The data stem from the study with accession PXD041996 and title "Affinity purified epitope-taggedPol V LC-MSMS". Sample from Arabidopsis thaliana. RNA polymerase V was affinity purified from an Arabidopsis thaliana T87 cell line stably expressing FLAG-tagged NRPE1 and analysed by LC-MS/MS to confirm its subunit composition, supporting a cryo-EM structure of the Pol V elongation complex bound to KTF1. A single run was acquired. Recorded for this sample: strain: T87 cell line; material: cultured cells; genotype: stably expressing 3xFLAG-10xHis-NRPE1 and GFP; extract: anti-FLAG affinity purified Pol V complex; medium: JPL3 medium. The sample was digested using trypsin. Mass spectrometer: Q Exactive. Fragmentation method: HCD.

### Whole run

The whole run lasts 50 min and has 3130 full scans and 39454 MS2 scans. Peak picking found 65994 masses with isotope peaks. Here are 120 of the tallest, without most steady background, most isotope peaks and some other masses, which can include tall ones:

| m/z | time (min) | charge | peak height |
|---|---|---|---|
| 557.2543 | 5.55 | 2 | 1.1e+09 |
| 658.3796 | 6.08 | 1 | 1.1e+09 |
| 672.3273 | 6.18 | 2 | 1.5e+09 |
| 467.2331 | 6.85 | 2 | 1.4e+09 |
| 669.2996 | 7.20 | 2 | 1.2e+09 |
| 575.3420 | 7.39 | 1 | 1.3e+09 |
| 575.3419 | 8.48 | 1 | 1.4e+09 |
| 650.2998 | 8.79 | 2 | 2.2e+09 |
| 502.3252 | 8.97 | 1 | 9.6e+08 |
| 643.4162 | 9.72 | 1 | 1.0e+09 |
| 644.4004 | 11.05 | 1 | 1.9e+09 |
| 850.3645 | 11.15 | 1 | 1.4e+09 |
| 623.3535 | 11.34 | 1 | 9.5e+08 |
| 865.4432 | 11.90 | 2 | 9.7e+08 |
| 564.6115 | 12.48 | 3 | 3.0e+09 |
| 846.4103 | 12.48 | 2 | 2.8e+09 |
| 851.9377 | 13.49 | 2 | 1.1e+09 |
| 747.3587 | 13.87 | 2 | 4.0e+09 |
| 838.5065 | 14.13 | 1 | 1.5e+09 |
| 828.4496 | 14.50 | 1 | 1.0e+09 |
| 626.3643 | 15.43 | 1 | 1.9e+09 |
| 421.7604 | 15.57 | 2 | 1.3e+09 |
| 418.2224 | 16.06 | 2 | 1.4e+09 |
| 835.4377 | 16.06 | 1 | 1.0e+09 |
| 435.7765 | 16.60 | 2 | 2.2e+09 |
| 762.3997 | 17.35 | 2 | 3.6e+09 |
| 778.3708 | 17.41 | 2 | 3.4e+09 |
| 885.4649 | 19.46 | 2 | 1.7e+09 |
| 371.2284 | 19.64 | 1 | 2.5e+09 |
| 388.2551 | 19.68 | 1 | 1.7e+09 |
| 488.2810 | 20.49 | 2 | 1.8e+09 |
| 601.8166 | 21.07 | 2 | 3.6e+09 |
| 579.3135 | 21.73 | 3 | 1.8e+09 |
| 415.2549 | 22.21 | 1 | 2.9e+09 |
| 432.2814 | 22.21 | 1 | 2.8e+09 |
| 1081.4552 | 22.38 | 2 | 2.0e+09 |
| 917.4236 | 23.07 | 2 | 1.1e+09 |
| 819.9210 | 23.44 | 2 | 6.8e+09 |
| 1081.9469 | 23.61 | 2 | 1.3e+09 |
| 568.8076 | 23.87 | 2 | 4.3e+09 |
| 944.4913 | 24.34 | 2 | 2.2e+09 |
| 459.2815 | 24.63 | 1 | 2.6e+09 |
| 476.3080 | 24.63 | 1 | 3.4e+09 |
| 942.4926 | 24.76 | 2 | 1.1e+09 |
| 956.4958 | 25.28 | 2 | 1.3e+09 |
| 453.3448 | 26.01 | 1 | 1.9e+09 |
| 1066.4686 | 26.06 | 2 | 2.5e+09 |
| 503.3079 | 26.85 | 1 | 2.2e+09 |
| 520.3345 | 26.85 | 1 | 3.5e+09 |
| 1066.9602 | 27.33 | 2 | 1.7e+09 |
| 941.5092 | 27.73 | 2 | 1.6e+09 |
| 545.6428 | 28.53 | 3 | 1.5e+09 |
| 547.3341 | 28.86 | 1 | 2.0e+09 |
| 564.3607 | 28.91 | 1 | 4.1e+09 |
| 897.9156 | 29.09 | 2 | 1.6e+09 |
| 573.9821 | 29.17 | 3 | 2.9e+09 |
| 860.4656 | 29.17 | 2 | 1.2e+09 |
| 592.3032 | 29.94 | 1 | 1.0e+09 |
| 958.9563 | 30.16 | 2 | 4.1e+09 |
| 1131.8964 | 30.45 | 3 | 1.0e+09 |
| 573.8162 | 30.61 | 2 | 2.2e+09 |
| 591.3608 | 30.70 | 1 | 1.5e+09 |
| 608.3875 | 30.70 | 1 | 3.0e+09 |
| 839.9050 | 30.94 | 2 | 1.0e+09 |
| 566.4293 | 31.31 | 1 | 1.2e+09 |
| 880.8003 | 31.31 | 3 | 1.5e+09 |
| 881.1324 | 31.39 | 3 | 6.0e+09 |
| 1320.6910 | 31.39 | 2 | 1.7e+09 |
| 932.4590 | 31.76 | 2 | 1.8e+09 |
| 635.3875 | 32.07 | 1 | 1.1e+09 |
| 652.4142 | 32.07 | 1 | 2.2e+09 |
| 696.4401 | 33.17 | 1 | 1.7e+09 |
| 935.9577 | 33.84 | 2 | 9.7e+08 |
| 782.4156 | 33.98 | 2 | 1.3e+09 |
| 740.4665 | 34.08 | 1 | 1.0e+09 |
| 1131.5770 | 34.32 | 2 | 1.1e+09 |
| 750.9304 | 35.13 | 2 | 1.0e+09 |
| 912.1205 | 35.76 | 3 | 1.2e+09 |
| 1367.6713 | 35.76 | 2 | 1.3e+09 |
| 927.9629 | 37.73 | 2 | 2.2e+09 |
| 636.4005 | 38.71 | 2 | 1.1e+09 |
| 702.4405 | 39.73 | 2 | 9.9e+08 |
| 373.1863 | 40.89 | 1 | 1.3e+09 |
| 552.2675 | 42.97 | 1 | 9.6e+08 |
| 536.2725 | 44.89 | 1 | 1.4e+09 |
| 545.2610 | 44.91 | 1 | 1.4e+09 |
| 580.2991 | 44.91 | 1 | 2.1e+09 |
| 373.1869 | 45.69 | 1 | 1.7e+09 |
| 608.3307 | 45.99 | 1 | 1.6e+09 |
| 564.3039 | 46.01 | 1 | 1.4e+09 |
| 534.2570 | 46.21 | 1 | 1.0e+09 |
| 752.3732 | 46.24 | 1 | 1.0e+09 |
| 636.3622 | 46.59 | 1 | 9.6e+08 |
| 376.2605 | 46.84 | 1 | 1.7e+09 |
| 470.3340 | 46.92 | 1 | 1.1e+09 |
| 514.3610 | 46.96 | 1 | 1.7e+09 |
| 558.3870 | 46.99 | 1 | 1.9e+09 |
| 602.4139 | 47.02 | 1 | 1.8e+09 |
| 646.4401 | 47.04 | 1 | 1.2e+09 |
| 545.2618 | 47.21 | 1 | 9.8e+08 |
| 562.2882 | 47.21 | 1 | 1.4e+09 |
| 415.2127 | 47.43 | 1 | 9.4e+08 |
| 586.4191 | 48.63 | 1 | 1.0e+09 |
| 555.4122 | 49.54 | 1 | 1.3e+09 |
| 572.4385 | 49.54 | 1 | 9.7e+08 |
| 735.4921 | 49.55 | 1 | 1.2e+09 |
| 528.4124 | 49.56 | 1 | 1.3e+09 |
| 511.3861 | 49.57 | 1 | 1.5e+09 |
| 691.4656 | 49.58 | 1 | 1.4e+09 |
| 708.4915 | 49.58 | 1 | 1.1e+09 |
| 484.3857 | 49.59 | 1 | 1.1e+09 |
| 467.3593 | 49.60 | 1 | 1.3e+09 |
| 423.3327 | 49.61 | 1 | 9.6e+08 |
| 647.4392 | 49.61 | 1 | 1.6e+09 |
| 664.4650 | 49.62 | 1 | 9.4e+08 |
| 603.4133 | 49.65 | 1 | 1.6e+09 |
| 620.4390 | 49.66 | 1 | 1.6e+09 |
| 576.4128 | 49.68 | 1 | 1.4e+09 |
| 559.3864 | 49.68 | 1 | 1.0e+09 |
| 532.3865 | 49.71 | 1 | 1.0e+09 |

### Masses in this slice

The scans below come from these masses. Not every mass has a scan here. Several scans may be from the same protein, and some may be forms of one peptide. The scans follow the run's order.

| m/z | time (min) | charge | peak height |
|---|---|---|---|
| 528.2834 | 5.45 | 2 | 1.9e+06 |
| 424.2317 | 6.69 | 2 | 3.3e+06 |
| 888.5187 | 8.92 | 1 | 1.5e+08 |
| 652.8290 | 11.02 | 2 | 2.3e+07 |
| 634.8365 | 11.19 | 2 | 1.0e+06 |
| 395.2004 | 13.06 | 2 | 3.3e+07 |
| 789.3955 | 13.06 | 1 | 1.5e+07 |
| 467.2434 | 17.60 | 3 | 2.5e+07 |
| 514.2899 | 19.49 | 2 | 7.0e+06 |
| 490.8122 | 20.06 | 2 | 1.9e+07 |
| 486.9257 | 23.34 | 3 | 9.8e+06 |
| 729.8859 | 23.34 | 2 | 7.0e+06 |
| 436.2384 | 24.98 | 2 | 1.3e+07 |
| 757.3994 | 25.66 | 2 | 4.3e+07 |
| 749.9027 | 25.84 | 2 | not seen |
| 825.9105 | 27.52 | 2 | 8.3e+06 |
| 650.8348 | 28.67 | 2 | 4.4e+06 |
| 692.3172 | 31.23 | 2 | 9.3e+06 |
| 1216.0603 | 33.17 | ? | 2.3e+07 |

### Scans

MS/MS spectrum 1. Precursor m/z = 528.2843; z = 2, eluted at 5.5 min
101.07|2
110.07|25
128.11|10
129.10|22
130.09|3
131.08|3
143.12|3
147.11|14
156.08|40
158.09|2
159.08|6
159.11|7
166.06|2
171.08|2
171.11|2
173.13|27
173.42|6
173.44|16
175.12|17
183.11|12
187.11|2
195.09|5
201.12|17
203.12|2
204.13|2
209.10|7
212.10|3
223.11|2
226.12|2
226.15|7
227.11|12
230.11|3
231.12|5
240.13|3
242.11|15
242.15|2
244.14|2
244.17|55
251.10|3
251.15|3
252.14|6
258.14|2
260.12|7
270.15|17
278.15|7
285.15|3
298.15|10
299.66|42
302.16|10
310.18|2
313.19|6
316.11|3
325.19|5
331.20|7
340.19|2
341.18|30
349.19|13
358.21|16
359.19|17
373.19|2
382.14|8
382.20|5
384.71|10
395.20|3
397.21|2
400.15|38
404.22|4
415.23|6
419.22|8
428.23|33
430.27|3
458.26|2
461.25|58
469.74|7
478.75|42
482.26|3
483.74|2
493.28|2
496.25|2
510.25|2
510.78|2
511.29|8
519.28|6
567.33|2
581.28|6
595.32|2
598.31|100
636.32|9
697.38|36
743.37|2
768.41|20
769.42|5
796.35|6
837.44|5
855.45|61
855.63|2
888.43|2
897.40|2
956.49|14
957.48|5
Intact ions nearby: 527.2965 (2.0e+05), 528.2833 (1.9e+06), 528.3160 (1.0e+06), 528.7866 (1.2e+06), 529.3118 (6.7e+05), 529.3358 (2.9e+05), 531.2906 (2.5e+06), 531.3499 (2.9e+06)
Assigned peaks: 175.12: y1 +R; 404.22: y3 +TQ; 461.25: y4 +G; 598.31: y5 +H; 299.66: y5(2+); 697.38: y6 +V; 349.19: y6(2+); 768.41: y7 +A; 384.71: y7(2+); 855.45: y8 +S; 428.23: y8(2+); 956.49: y9 +T; 478.75: y9(2+); 201.12: b2 +VT; 359.19: b4 +SA; 458.26: b5 +V; 595.32: b6 +H; 158.09: y1-NH3; 581.28: y5-NH3; 837.44: y8-H2O; 419.22: y8-H2O(2+); 469.74: y9-H2O(2+); 183.11: b2-H2O; 270.15: b3-H2O; 341.18: b4-H2O; 173.13: a2; 331.20: a4; 430.27: a5; 567.33: a6; 519.28: prec-H2O(2+); 131.08: int. SA-CO; 143.12: int. AV-CO; 159.08: int. SA; 171.11: int. AV; 195.09: int. HG; 212.10: int. TQ-H2O; 230.11: int. TQ; 240.13: int. SAV-H2O; 242.11: int. TSA-H2O; 258.14: int. SAV; 260.12: int. TSA; 395.20: int. SAVH; 101.07: Q immonium; 110.07: H immonium
Peptide: VTSAVHGTQR [confident]

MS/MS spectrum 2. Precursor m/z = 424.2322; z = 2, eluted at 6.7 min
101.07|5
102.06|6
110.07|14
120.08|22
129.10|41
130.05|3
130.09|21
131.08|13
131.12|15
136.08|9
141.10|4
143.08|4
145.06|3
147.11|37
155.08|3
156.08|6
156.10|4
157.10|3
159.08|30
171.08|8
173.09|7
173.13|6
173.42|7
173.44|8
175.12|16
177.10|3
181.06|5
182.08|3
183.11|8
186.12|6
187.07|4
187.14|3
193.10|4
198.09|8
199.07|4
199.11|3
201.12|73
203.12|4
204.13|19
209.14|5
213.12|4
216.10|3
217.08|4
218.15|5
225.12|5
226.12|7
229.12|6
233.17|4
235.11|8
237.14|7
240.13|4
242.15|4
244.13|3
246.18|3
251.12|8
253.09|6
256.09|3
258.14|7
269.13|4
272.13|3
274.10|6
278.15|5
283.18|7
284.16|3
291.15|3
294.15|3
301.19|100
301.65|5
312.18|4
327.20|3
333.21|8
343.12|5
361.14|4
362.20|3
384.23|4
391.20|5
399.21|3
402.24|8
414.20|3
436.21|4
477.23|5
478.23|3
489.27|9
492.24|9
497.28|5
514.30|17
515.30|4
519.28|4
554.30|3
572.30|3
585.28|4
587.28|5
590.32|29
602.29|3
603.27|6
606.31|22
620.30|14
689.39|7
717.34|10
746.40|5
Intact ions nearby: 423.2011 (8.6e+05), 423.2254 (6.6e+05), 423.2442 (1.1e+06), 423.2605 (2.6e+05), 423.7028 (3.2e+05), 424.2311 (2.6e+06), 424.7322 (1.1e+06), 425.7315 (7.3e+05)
Assigned peaks: 147.11: y1 +K; 204.13: y2 +G; 301.19: y3 +P; 402.24: y4 +T; 489.27: y5 +S; 590.32: y6 +T; 689.39: y7 +V; 746.40: y8 +G; 159.08: b2 +TG; 258.14: b3 +V; 129.10: y1-H2O; 130.09: y1-NH3; 186.12: y2-H2O; 283.18: y3-H2O; 284.16: y3-NH3; 384.23: y4-H2O; 572.30: y6-H2O; 240.13: b3-H2O; 131.08: a2
Peptide: TGVTSTPGK [confident]

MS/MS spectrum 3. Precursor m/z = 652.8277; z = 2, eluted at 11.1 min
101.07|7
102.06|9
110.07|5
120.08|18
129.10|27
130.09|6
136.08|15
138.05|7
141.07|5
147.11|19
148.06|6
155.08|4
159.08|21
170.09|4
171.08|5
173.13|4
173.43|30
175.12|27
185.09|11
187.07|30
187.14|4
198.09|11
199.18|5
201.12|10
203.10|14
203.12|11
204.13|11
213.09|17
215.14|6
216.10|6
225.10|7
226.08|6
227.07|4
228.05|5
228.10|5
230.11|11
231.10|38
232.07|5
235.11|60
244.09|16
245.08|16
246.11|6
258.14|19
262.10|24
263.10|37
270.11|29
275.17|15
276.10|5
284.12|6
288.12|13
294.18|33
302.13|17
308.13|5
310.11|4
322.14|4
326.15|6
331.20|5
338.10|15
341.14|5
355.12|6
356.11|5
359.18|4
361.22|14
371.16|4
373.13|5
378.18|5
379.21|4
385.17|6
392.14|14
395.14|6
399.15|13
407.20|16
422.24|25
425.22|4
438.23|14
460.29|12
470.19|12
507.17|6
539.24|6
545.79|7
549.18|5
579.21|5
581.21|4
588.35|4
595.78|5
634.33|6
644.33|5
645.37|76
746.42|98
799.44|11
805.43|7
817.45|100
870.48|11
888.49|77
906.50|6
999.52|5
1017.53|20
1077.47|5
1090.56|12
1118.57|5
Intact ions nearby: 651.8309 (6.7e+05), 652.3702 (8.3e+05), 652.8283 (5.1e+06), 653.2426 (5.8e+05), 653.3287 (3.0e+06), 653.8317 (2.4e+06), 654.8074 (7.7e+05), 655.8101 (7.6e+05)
Assigned peaks: 175.12: y1 +R; 361.22: y3 +SV; 460.29: y4 +V; 588.35: y5 +Q; 645.37: y6 +G; 746.42: y7 +T; 817.45: y8 +A; 888.49: y9 +A; 1017.53: y10 +E; 1118.57: y11 +T; 187.07: b2 +GE; 288.12: b3 +T; 799.44: y8-H2O; 870.48: y9-H2O; 999.52: y10-H2O; 270.11: b3-H2O; 399.15: b4-H2O; 470.19: b5-H2O; 159.08: a2; 203.10: int. ET-CO; 213.09: int. ET-H2O; 230.11: int. ATG; 231.10: int. ET; 284.12: int. TEA-H2O; 302.13: int. TEA; 101.07: Q immonium; 102.06: E immonium
Peptide: GETEAATGQVSVR [confident]

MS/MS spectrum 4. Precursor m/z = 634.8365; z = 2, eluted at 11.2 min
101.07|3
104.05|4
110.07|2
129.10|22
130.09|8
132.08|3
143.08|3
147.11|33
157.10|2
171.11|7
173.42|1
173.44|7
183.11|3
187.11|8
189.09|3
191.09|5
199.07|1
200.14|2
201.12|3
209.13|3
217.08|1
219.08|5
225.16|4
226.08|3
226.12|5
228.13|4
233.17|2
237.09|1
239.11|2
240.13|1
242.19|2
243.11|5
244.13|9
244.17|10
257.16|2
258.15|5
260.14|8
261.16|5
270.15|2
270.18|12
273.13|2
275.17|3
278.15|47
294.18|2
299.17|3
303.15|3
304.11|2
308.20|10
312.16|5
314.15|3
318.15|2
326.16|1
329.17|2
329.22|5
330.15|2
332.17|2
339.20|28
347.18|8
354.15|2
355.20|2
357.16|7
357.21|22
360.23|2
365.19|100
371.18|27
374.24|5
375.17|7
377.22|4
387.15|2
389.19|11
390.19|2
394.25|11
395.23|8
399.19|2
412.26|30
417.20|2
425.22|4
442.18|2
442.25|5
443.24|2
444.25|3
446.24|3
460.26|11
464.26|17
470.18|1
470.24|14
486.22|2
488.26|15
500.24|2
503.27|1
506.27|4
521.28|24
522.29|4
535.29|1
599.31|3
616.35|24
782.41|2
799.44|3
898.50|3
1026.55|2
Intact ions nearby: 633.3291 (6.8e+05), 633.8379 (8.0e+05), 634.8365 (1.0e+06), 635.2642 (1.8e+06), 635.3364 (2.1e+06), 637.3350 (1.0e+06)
Assigned peaks: 147.11: y1 +K; 244.17: y2 +P; 444.25: y4 +AE; 799.44: y7 +QNI; 898.50: y8 +V; 243.11: b2 +NQ; 129.10: y1-H2O; 130.09: y1-NH3; 355.20: y3-H2O; 782.41: y7-NH3; 226.08: b2-NH3; 101.07: Q immonium
Peptide: NQQVQNIAEPK [fairly confident]

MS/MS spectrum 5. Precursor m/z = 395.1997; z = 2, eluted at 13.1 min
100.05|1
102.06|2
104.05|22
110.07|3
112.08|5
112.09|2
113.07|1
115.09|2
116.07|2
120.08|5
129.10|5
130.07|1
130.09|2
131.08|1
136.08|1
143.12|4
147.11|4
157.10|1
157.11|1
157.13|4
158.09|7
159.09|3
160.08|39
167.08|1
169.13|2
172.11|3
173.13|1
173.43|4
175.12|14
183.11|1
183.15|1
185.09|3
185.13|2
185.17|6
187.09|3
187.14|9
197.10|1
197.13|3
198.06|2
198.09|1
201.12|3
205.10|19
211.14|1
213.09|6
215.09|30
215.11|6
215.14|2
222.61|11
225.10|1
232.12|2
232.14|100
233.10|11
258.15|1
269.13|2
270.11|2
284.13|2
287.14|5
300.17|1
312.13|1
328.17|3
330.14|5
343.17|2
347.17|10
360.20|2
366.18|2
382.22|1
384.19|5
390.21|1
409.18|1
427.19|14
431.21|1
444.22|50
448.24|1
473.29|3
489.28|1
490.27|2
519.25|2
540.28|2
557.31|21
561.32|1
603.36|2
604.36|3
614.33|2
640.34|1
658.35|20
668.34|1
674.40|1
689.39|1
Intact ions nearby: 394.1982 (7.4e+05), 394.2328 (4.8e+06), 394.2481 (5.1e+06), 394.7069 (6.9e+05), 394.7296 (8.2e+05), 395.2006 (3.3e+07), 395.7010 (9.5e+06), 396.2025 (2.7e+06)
Assigned peaks: 175.12: y1 +R; 232.14: y2 +G; 347.17: y3 +D; 444.22: y4 +P; 222.61: y4(2+); 557.31: y5 +L; 658.35: y6 +T; 233.10: b2 +MT; 157.11: y1-H2O; 158.09: y1-NH3; 215.11: y2-NH3; 330.14: y3-NH3; 427.19: y4-NH3; 540.28: y5-NH3; 640.34: y6-H2O; 215.09: b2-H2O; 328.17: b3-H2O; 205.10: a2; 183.15: int. LP-CO; 185.09: int. PD-CO; 187.14: int. TL-CO; 197.13: int. TL-H2O; 211.14: int. LP; 213.09: int. PD; 215.14: int. TL; 270.11: int. PDG; 104.05: M immonium; 112.09: R-NH3 immonium
Peptide: MTLPDGR [fairly confident]

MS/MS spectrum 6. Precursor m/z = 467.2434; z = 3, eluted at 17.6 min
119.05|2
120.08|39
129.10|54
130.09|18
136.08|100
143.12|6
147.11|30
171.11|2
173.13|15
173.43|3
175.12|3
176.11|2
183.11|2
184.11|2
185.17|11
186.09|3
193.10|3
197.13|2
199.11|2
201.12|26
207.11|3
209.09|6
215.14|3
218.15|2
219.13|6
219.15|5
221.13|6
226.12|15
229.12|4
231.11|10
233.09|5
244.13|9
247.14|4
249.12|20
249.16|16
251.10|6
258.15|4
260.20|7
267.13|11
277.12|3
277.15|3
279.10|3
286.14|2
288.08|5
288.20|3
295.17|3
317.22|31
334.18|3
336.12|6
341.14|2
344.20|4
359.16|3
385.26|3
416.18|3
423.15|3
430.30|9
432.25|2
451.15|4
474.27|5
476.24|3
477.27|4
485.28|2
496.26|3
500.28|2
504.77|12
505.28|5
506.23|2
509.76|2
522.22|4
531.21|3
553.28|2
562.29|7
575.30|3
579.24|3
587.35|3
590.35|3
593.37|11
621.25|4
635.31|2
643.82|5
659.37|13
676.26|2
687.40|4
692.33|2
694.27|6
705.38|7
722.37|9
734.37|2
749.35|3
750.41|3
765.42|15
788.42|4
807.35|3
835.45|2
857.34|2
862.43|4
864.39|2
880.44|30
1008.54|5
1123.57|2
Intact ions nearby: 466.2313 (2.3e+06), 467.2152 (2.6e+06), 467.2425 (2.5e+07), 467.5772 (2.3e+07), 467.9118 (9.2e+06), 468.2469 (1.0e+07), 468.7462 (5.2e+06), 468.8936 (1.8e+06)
Assigned peaks: 147.11: y1 +K; 260.20: y2 +I; 317.22: y3 +G; 430.30: y4 +I; 593.37: y5 +Y; 765.42: y7 +GD; 880.44: y8 +D; 1008.54: y9 +K; 504.77: y9(2+); 1123.57: y10 +D; 562.29: y10(2+); 643.82: y11(2+) +Y; 635.31: b5; 692.33: b6 +G; 807.35: b7 +D; 129.10: y1-H2O; 130.09: y1-NH3; 862.43: y8-H2O; 496.26: y9-NH3(2+); 553.28: y10-H2O(2+); 249.16: a2; 143.12: int. IG-CO; 171.11: int. IG; 244.13: int. DK; 251.10: int. YD-CO; 279.10: int. YD; 288.08: int. DGD; 334.18: int. YIG; 336.12: int. GDY; 359.16: int. DKD; 416.18: int. DKDG; 451.15: int. DGDY; 522.22: int. YDKD; 136.08: Y immonium
Peptide: IYDKDGDYIGIK [confident]

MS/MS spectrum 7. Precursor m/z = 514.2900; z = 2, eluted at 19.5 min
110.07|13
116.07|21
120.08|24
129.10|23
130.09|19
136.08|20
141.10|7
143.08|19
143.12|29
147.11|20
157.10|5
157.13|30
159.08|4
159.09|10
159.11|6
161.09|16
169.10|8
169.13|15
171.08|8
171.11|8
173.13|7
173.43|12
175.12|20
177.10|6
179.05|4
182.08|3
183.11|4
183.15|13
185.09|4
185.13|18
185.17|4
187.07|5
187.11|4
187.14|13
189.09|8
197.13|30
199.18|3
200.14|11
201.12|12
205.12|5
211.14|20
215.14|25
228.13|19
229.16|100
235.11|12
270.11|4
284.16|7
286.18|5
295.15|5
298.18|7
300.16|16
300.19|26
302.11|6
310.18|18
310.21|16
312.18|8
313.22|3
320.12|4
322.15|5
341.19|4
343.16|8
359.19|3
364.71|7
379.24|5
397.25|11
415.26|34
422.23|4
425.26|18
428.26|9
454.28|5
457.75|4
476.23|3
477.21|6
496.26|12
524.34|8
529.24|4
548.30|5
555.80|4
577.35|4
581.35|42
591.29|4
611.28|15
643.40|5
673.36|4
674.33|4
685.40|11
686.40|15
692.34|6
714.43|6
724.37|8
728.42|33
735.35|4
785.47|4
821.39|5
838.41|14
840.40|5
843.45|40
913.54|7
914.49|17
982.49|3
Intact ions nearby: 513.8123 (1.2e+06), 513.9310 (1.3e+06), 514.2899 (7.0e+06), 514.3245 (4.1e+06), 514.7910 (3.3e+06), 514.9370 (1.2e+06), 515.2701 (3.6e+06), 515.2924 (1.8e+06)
Assigned peaks: 175.12: y1 +R; 312.18: y2 +H; 425.26: y3 +L; 524.34: y4 +V; 581.35: y5 +G; 728.42: y6 +F; 364.71: y6(2+); 843.45: y7 +D; 422.23: y7(2+); 914.49: y8 +A; 457.75: y8(2+); 185.13: b2 +LA; 300.16: b3 +D; 295.15: y2-NH3; 157.13: a2; 320.12: int. DFG; 110.07: H immonium; 120.08: F immonium
Peptide: LADFGVLHR [confident]

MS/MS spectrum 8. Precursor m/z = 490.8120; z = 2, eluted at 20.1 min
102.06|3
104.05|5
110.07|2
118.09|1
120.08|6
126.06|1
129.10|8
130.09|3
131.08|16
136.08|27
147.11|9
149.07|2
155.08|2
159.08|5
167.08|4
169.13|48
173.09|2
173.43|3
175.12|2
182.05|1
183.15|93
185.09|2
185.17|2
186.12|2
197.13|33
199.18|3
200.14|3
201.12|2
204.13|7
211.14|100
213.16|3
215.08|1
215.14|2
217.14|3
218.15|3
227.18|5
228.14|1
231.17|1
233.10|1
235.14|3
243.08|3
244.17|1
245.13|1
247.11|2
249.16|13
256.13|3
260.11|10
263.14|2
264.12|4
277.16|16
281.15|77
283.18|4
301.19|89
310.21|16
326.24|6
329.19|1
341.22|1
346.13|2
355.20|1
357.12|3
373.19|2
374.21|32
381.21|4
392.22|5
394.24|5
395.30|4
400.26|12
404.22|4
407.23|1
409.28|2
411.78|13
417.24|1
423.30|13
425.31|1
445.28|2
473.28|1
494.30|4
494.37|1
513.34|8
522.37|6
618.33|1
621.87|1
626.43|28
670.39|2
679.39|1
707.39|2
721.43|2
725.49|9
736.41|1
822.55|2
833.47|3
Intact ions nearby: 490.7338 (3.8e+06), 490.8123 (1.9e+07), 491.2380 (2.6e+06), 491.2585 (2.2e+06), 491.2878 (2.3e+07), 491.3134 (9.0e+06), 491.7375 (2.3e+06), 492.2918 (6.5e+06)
Assigned peaks: 147.11: y1 +K; 204.13: y2 +G; 301.19: y3 +P; 400.26: y4 +V; 513.34: y5 +I; 626.43: y6 +I; 725.49: y7 +V; 822.55: y8 +P; 411.78: y8(2+); 159.08: b2 +SA; 256.13: b3 +P; 355.20: b4 +V; 129.10: y1-H2O; 130.09: y1-NH3; 186.12: y2-H2O; 283.18: y3-H2O; 131.08: a2; 228.14: a3; 310.21: int. PVI; 326.24: int. VII; 423.30: int. PVII; 425.31: int. VIIV; 522.37: int. PVIIV
Peptide: SAPVIIVPGK [confident]

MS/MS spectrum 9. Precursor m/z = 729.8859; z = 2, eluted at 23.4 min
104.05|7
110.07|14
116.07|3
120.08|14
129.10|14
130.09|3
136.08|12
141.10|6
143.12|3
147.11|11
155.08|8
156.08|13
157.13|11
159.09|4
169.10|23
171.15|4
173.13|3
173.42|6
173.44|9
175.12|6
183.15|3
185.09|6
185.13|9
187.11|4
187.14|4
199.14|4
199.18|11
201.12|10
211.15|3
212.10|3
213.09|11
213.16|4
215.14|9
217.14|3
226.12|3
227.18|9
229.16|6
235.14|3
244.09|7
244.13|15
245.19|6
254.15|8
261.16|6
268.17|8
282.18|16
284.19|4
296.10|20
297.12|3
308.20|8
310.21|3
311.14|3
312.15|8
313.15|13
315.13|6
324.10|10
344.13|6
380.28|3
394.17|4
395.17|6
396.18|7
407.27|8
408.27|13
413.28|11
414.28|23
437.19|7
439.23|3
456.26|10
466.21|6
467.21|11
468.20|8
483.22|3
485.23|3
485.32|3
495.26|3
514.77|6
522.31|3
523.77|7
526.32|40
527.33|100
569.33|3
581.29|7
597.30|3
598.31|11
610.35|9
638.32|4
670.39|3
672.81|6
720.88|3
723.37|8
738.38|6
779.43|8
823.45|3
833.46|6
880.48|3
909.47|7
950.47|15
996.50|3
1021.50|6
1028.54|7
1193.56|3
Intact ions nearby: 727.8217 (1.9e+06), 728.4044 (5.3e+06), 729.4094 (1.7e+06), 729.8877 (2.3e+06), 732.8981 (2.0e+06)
Assigned peaks: 147.11: y1 +K; 261.16: y3 +GG; 495.26: y5 +SF; 723.37: y7 +VE; 909.47: y9 +SV; 523.77: y10(2+) +H; 581.29: y11(2+) +D; 185.13: b2 +AL; 129.10: y1-H2O; 130.09: y1-NH3; 187.11: y2-NH3; 244.13: y3-NH3; 514.77: y10-H2O(2+); 157.13: a2; 720.88: prec-H2O(2+); 110.07: H immonium; 120.08: F immonium
Peptide: ALIDHSVVESFGGK [confident]

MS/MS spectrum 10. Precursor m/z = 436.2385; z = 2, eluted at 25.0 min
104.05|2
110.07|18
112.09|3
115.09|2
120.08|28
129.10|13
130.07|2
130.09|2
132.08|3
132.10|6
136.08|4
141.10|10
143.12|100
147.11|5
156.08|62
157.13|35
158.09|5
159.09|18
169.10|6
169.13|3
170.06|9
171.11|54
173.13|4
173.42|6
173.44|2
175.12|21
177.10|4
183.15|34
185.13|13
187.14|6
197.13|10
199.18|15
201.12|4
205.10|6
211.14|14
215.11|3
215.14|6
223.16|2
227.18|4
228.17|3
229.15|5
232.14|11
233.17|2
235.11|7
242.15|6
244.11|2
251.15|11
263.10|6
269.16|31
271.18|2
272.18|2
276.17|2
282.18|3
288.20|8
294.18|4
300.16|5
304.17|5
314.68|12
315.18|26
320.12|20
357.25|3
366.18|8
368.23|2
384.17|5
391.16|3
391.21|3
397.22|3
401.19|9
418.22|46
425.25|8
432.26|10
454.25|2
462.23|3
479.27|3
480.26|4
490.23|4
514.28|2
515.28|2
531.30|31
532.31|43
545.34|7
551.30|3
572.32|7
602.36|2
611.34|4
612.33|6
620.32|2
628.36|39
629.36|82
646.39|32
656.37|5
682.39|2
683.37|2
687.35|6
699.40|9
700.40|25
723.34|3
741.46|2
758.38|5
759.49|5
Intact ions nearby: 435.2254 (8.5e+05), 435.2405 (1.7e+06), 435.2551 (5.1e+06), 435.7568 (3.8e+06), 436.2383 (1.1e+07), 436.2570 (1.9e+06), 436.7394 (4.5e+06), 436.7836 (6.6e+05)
Relative to scan 7, this peptide measures about 156.10 Da lighter. Recurring here: scan 7's b2. Moved by the same mass: that scan's y2 to 156.08 (y1 here), y3 to 269.16 (y2 here), y4 to 368.23 (y3 here), y5 to 425.25 (y4 here), y6 to 572.32 (y5 here).
Assigned peaks: 156.08: y1 +H; 269.16: y2 +L; 368.23: y3 +V; 425.25: y4 +G; 572.32: y5 +F; 687.35: y6 +D; 758.38: y7 +A; 185.13: b2 +LA; 251.15: y2-H2O; 157.13: a2; 110.07: H immonium; 120.08: F immonium
Peptide: LADFGVLH [fairly confident]

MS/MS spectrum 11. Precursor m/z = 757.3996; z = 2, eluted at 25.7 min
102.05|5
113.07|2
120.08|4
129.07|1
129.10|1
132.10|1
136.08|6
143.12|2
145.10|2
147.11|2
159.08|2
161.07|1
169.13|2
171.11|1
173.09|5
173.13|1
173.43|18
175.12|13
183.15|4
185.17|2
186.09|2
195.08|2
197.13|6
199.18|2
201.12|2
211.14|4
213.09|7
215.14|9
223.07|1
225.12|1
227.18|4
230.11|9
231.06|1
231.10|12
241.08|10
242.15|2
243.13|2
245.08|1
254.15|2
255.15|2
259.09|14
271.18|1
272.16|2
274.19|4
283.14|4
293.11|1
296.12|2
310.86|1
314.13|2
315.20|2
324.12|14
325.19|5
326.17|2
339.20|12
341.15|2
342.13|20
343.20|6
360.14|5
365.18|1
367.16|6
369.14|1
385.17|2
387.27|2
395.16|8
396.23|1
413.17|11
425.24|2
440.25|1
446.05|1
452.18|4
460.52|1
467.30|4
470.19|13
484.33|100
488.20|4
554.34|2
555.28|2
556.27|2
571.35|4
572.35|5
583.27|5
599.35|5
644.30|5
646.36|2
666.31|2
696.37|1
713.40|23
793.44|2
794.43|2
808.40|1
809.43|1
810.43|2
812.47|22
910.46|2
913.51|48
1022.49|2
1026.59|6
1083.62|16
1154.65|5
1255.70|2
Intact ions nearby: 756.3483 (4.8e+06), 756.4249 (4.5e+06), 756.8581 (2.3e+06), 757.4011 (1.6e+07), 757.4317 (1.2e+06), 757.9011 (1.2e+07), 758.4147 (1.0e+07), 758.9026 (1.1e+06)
Assigned peaks: 175.12: y1 +R; 387.27: y3 +VL; 484.33: y4 +P; 599.35: y5 +D; 713.40: y6 +N; 812.47: y7 +V; 913.51: y8 +T; 1026.59: y9 +L; 1083.62: y10 +G; 1154.65: y11 +A; 1255.70: y12 +T; 259.09: b2 +EE; 360.14: b3 +T; 488.20: b5 +AG; 271.18: y2-NH3; 467.30: y4-NH3; 696.37: y6-NH3; 241.08: b2-H2O; 342.13: b3-H2O; 413.17: b4-H2O; 470.19: b5-H2O; 583.27: b6-H2O; 102.05: a1; 231.10: a2; 129.07: int. AG; 143.12: int. GL-CO; 145.10: int. TA-CO; 169.13: int. PV-CO; 171.11: int. GL; 173.09: int. TA; 173.13: int. TV-CO; 197.13: int. PV; 201.12: int. TV; 213.09: int. DP; 215.14: int. LT; 230.11: int. TAG; 242.15: int. AGL; 254.15: int. GLT-H2O; 272.16: int. GLT; 343.20: int. TAGL; 425.24: int. DPVL
Peptide: EETAGLTVNDPVLR [confident]

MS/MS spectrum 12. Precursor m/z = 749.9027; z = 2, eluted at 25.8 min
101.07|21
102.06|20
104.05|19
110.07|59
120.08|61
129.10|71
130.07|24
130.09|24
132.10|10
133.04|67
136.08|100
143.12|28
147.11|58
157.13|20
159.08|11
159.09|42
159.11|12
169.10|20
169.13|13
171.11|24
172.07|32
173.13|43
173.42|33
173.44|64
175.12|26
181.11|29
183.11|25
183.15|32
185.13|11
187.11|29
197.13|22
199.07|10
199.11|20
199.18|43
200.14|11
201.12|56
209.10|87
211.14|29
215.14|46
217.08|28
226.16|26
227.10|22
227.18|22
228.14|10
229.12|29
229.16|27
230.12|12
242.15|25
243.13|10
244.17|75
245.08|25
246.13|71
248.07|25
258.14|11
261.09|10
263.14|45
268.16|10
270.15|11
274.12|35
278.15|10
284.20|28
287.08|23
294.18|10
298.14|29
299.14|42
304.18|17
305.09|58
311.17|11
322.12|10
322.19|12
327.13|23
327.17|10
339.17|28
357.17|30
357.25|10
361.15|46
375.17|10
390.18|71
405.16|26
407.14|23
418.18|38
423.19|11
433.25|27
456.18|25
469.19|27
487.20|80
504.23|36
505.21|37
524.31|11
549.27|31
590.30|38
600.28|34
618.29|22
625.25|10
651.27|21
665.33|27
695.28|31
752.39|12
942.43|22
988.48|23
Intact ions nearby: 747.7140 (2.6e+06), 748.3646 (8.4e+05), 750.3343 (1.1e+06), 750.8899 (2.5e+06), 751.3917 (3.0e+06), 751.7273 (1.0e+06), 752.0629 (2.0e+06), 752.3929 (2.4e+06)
Assigned peaks: 147.11: y1 +K; 244.17: y2 +P; 357.25: y3 +L; 209.10: b2 +HA; 322.19: b3 +I; 665.33: b6 +EDV; 942.43: b8 +YN; 129.10: y1-H2O; 130.09: y1-NH3; 226.16: y2-H2O; 304.18: b3-H2O; 181.11: a2; 102.06: E immonium; 110.07: H immonium; 136.08: Y immonium
Peptide: HAIEDVYNISLPK [leaning]

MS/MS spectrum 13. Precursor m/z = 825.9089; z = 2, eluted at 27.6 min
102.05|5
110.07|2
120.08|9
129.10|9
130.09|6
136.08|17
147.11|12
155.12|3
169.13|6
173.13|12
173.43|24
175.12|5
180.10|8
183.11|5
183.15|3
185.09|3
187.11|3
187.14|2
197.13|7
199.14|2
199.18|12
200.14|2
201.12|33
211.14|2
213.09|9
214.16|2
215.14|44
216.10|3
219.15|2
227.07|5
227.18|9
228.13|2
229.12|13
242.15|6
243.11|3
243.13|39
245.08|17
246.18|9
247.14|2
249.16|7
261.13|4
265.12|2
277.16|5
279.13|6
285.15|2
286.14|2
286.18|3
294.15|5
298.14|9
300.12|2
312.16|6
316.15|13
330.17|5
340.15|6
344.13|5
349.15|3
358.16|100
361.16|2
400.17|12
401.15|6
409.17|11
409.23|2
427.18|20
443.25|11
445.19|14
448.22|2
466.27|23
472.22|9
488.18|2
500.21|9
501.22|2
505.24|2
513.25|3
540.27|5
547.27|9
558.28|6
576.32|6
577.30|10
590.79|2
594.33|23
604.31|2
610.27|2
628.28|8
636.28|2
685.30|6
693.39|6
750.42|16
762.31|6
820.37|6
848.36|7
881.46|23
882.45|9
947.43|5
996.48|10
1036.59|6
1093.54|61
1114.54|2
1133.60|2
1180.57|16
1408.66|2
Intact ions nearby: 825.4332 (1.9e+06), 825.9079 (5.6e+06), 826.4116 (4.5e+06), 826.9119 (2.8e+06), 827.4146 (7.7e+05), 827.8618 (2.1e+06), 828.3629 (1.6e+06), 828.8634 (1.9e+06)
Assigned peaks: 147.11: y1 +K; 246.18: y2 +V; 466.27: y4 +GY; 594.33: y5 +Q; 693.39: y6 +V; 750.42: y7 +G; 881.46: y8 +M; 996.48: y9 +D; 1093.54: y10 +P; 547.27: y10(2+); 1180.57: y11 +S; 590.79: y11(2+); 243.13: b2 +IE; 358.16: b3 +D; 558.28: b5 +LS; 129.10: y1-H2O; 130.09: y1-NH3; 577.30: y5-NH3; 340.15: b3-H2O; 540.27: b5-H2O; 215.14: a2; 330.17: a3; 173.13: int. LS-CO; 183.11: int. LS-H2O; 185.09: int. SP; 200.14: int. VQ-CO; 201.12: int. LS; 213.09: int. PD; 227.07: int. ED-H2O; 228.13: int. VQ; 229.12: int. DL; 245.08: int. ED; 298.14: int. DLS-H2O; 300.12: int. SPD; 316.15: int. DLS; 344.13: int. PDM; 349.15: int. QGY; 401.15: int. PDMG; 445.19: int. EDLS; 448.22: int. VQGY; 628.28: int. PDMGVQ; 102.05: E immonium; 136.08: Y immonium
Peptide: IEDLSPDMGVQGYVK [confident]

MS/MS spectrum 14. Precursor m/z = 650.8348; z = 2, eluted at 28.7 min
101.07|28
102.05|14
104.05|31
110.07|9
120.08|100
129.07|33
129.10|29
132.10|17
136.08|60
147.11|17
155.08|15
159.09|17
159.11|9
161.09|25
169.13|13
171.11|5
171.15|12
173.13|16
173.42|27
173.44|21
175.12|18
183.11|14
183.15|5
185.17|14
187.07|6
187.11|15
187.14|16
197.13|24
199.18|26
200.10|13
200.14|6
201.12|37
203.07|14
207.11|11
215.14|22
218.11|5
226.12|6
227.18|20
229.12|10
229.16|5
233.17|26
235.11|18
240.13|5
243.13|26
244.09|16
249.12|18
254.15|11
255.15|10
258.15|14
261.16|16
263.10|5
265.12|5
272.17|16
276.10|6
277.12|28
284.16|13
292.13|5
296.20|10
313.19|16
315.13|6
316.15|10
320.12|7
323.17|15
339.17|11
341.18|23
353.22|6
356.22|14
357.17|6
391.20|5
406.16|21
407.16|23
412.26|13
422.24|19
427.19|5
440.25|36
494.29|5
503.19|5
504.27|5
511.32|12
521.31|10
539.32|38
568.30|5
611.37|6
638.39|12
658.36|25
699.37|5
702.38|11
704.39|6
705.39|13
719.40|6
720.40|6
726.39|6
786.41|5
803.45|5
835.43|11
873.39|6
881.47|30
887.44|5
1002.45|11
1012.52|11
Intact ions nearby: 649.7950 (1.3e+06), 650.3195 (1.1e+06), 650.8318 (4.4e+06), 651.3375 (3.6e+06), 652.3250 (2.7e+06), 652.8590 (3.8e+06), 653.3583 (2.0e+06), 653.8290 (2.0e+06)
Assigned peaks: 161.09: y2 +AA; 218.11: y3 +G; 187.11: b2 +VS; 341.18: b4 +GP; 440.25: b5 +V; 539.32: b6 +V; 638.39: b7 +V; 881.47: b10 +ADG; 1012.52: b11 +M; 200.10: y3-H2O; 226.12: b3-H2O; 323.17: b4-H2O; 422.24: b5-H2O; 521.31: b6-H2O; 159.11: a2; 313.19: a4; 412.26: a5; 511.32: a6; 104.05: M immonium
Peptide: VSGPVVVADGMAGAA [confident]

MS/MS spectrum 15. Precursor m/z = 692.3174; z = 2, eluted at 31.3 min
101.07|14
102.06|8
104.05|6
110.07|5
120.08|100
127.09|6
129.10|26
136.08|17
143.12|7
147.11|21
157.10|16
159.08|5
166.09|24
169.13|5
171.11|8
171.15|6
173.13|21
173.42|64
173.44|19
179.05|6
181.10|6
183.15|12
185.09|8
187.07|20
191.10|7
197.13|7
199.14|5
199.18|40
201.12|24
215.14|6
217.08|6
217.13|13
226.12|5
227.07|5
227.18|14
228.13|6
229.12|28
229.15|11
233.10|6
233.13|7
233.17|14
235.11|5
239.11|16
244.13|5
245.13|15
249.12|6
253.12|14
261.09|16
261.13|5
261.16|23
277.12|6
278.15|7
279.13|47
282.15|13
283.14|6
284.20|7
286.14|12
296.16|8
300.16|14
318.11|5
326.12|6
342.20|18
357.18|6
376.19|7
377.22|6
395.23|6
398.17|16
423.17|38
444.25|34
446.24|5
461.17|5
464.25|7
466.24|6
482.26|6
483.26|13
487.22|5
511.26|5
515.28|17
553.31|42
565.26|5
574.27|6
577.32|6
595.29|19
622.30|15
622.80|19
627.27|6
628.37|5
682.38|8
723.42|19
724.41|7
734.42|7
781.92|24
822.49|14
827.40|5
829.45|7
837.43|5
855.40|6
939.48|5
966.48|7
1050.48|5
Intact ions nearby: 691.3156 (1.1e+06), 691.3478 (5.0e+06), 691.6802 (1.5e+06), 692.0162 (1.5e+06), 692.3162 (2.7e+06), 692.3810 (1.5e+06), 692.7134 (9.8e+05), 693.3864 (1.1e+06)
Assigned peaks: none made
Peptide: no reliable match

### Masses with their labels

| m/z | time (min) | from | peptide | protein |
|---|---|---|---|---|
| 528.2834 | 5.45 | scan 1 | VTSAVHGTQR | RRP5 |
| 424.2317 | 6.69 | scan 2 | TGVTSTPGK | LSG1-1 (or a close relative) |
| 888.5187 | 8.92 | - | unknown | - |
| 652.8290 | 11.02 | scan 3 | GETEAATGQVSVR | THRRS |
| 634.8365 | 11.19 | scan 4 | NQQVQNIAEPK | CWINV1 |
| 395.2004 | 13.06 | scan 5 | MTLPDGR | VHA-A |
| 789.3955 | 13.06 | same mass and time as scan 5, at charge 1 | MTLPDGR | VHA-A |
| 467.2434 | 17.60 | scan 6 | IYDKDGDYIGIK | PLAT1 |
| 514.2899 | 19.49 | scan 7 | LADFGVLHR | THRRS |
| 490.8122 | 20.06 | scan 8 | SAPVIIVPGK | RD2 |
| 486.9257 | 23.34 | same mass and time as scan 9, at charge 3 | ALIDHSVVESFGGK | CWINV1 |
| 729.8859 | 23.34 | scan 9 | ALIDHSVVESFGGK | CWINV1 |
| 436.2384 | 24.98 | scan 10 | LADFGVLH | THRRS |
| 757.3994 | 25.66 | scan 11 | EETAGLTVNDPVLR | VHA-A |
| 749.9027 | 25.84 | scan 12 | HAIEDVYNISLPK (uncertain) | LSG1-1, if the peptide is right |
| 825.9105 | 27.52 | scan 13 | IEDLSPDMGVQGYVK | RRP5 |
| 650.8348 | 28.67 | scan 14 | VSGPVVVADGMAGAA | VHA-A |
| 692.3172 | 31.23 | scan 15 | unknown | - |
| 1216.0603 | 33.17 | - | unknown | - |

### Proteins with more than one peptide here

- Scans 1 and 13: 2 peptides of rRNA biogenesis protein RRP5 (RRP5, F4J8K6). These scans cover residues 631-640 and 1363-1377 of its 1920 residues.
- Scans 3, 7 and 10: 3 peptides of Threonine--tRNA ligase, mitochondrial 1 (THRRS, O04630). These scans cover residues 428-436 and 670-682 of its 709 residues.
- Scans 4 and 9: 2 peptides of Beta-fructofuranosidase, insoluble isoenzyme CWINV1 (CWINV1, Q43866). These scans cover residues 148-158 and 524-537 of its 584 residues.
- Scans 5, 11 and 14: 3 peptides of V-type proton ATPase catalytic subunit A (VHA-A, O23654). These scans cover residues 27-41, 71-84 and 298-304 of its 623 residues.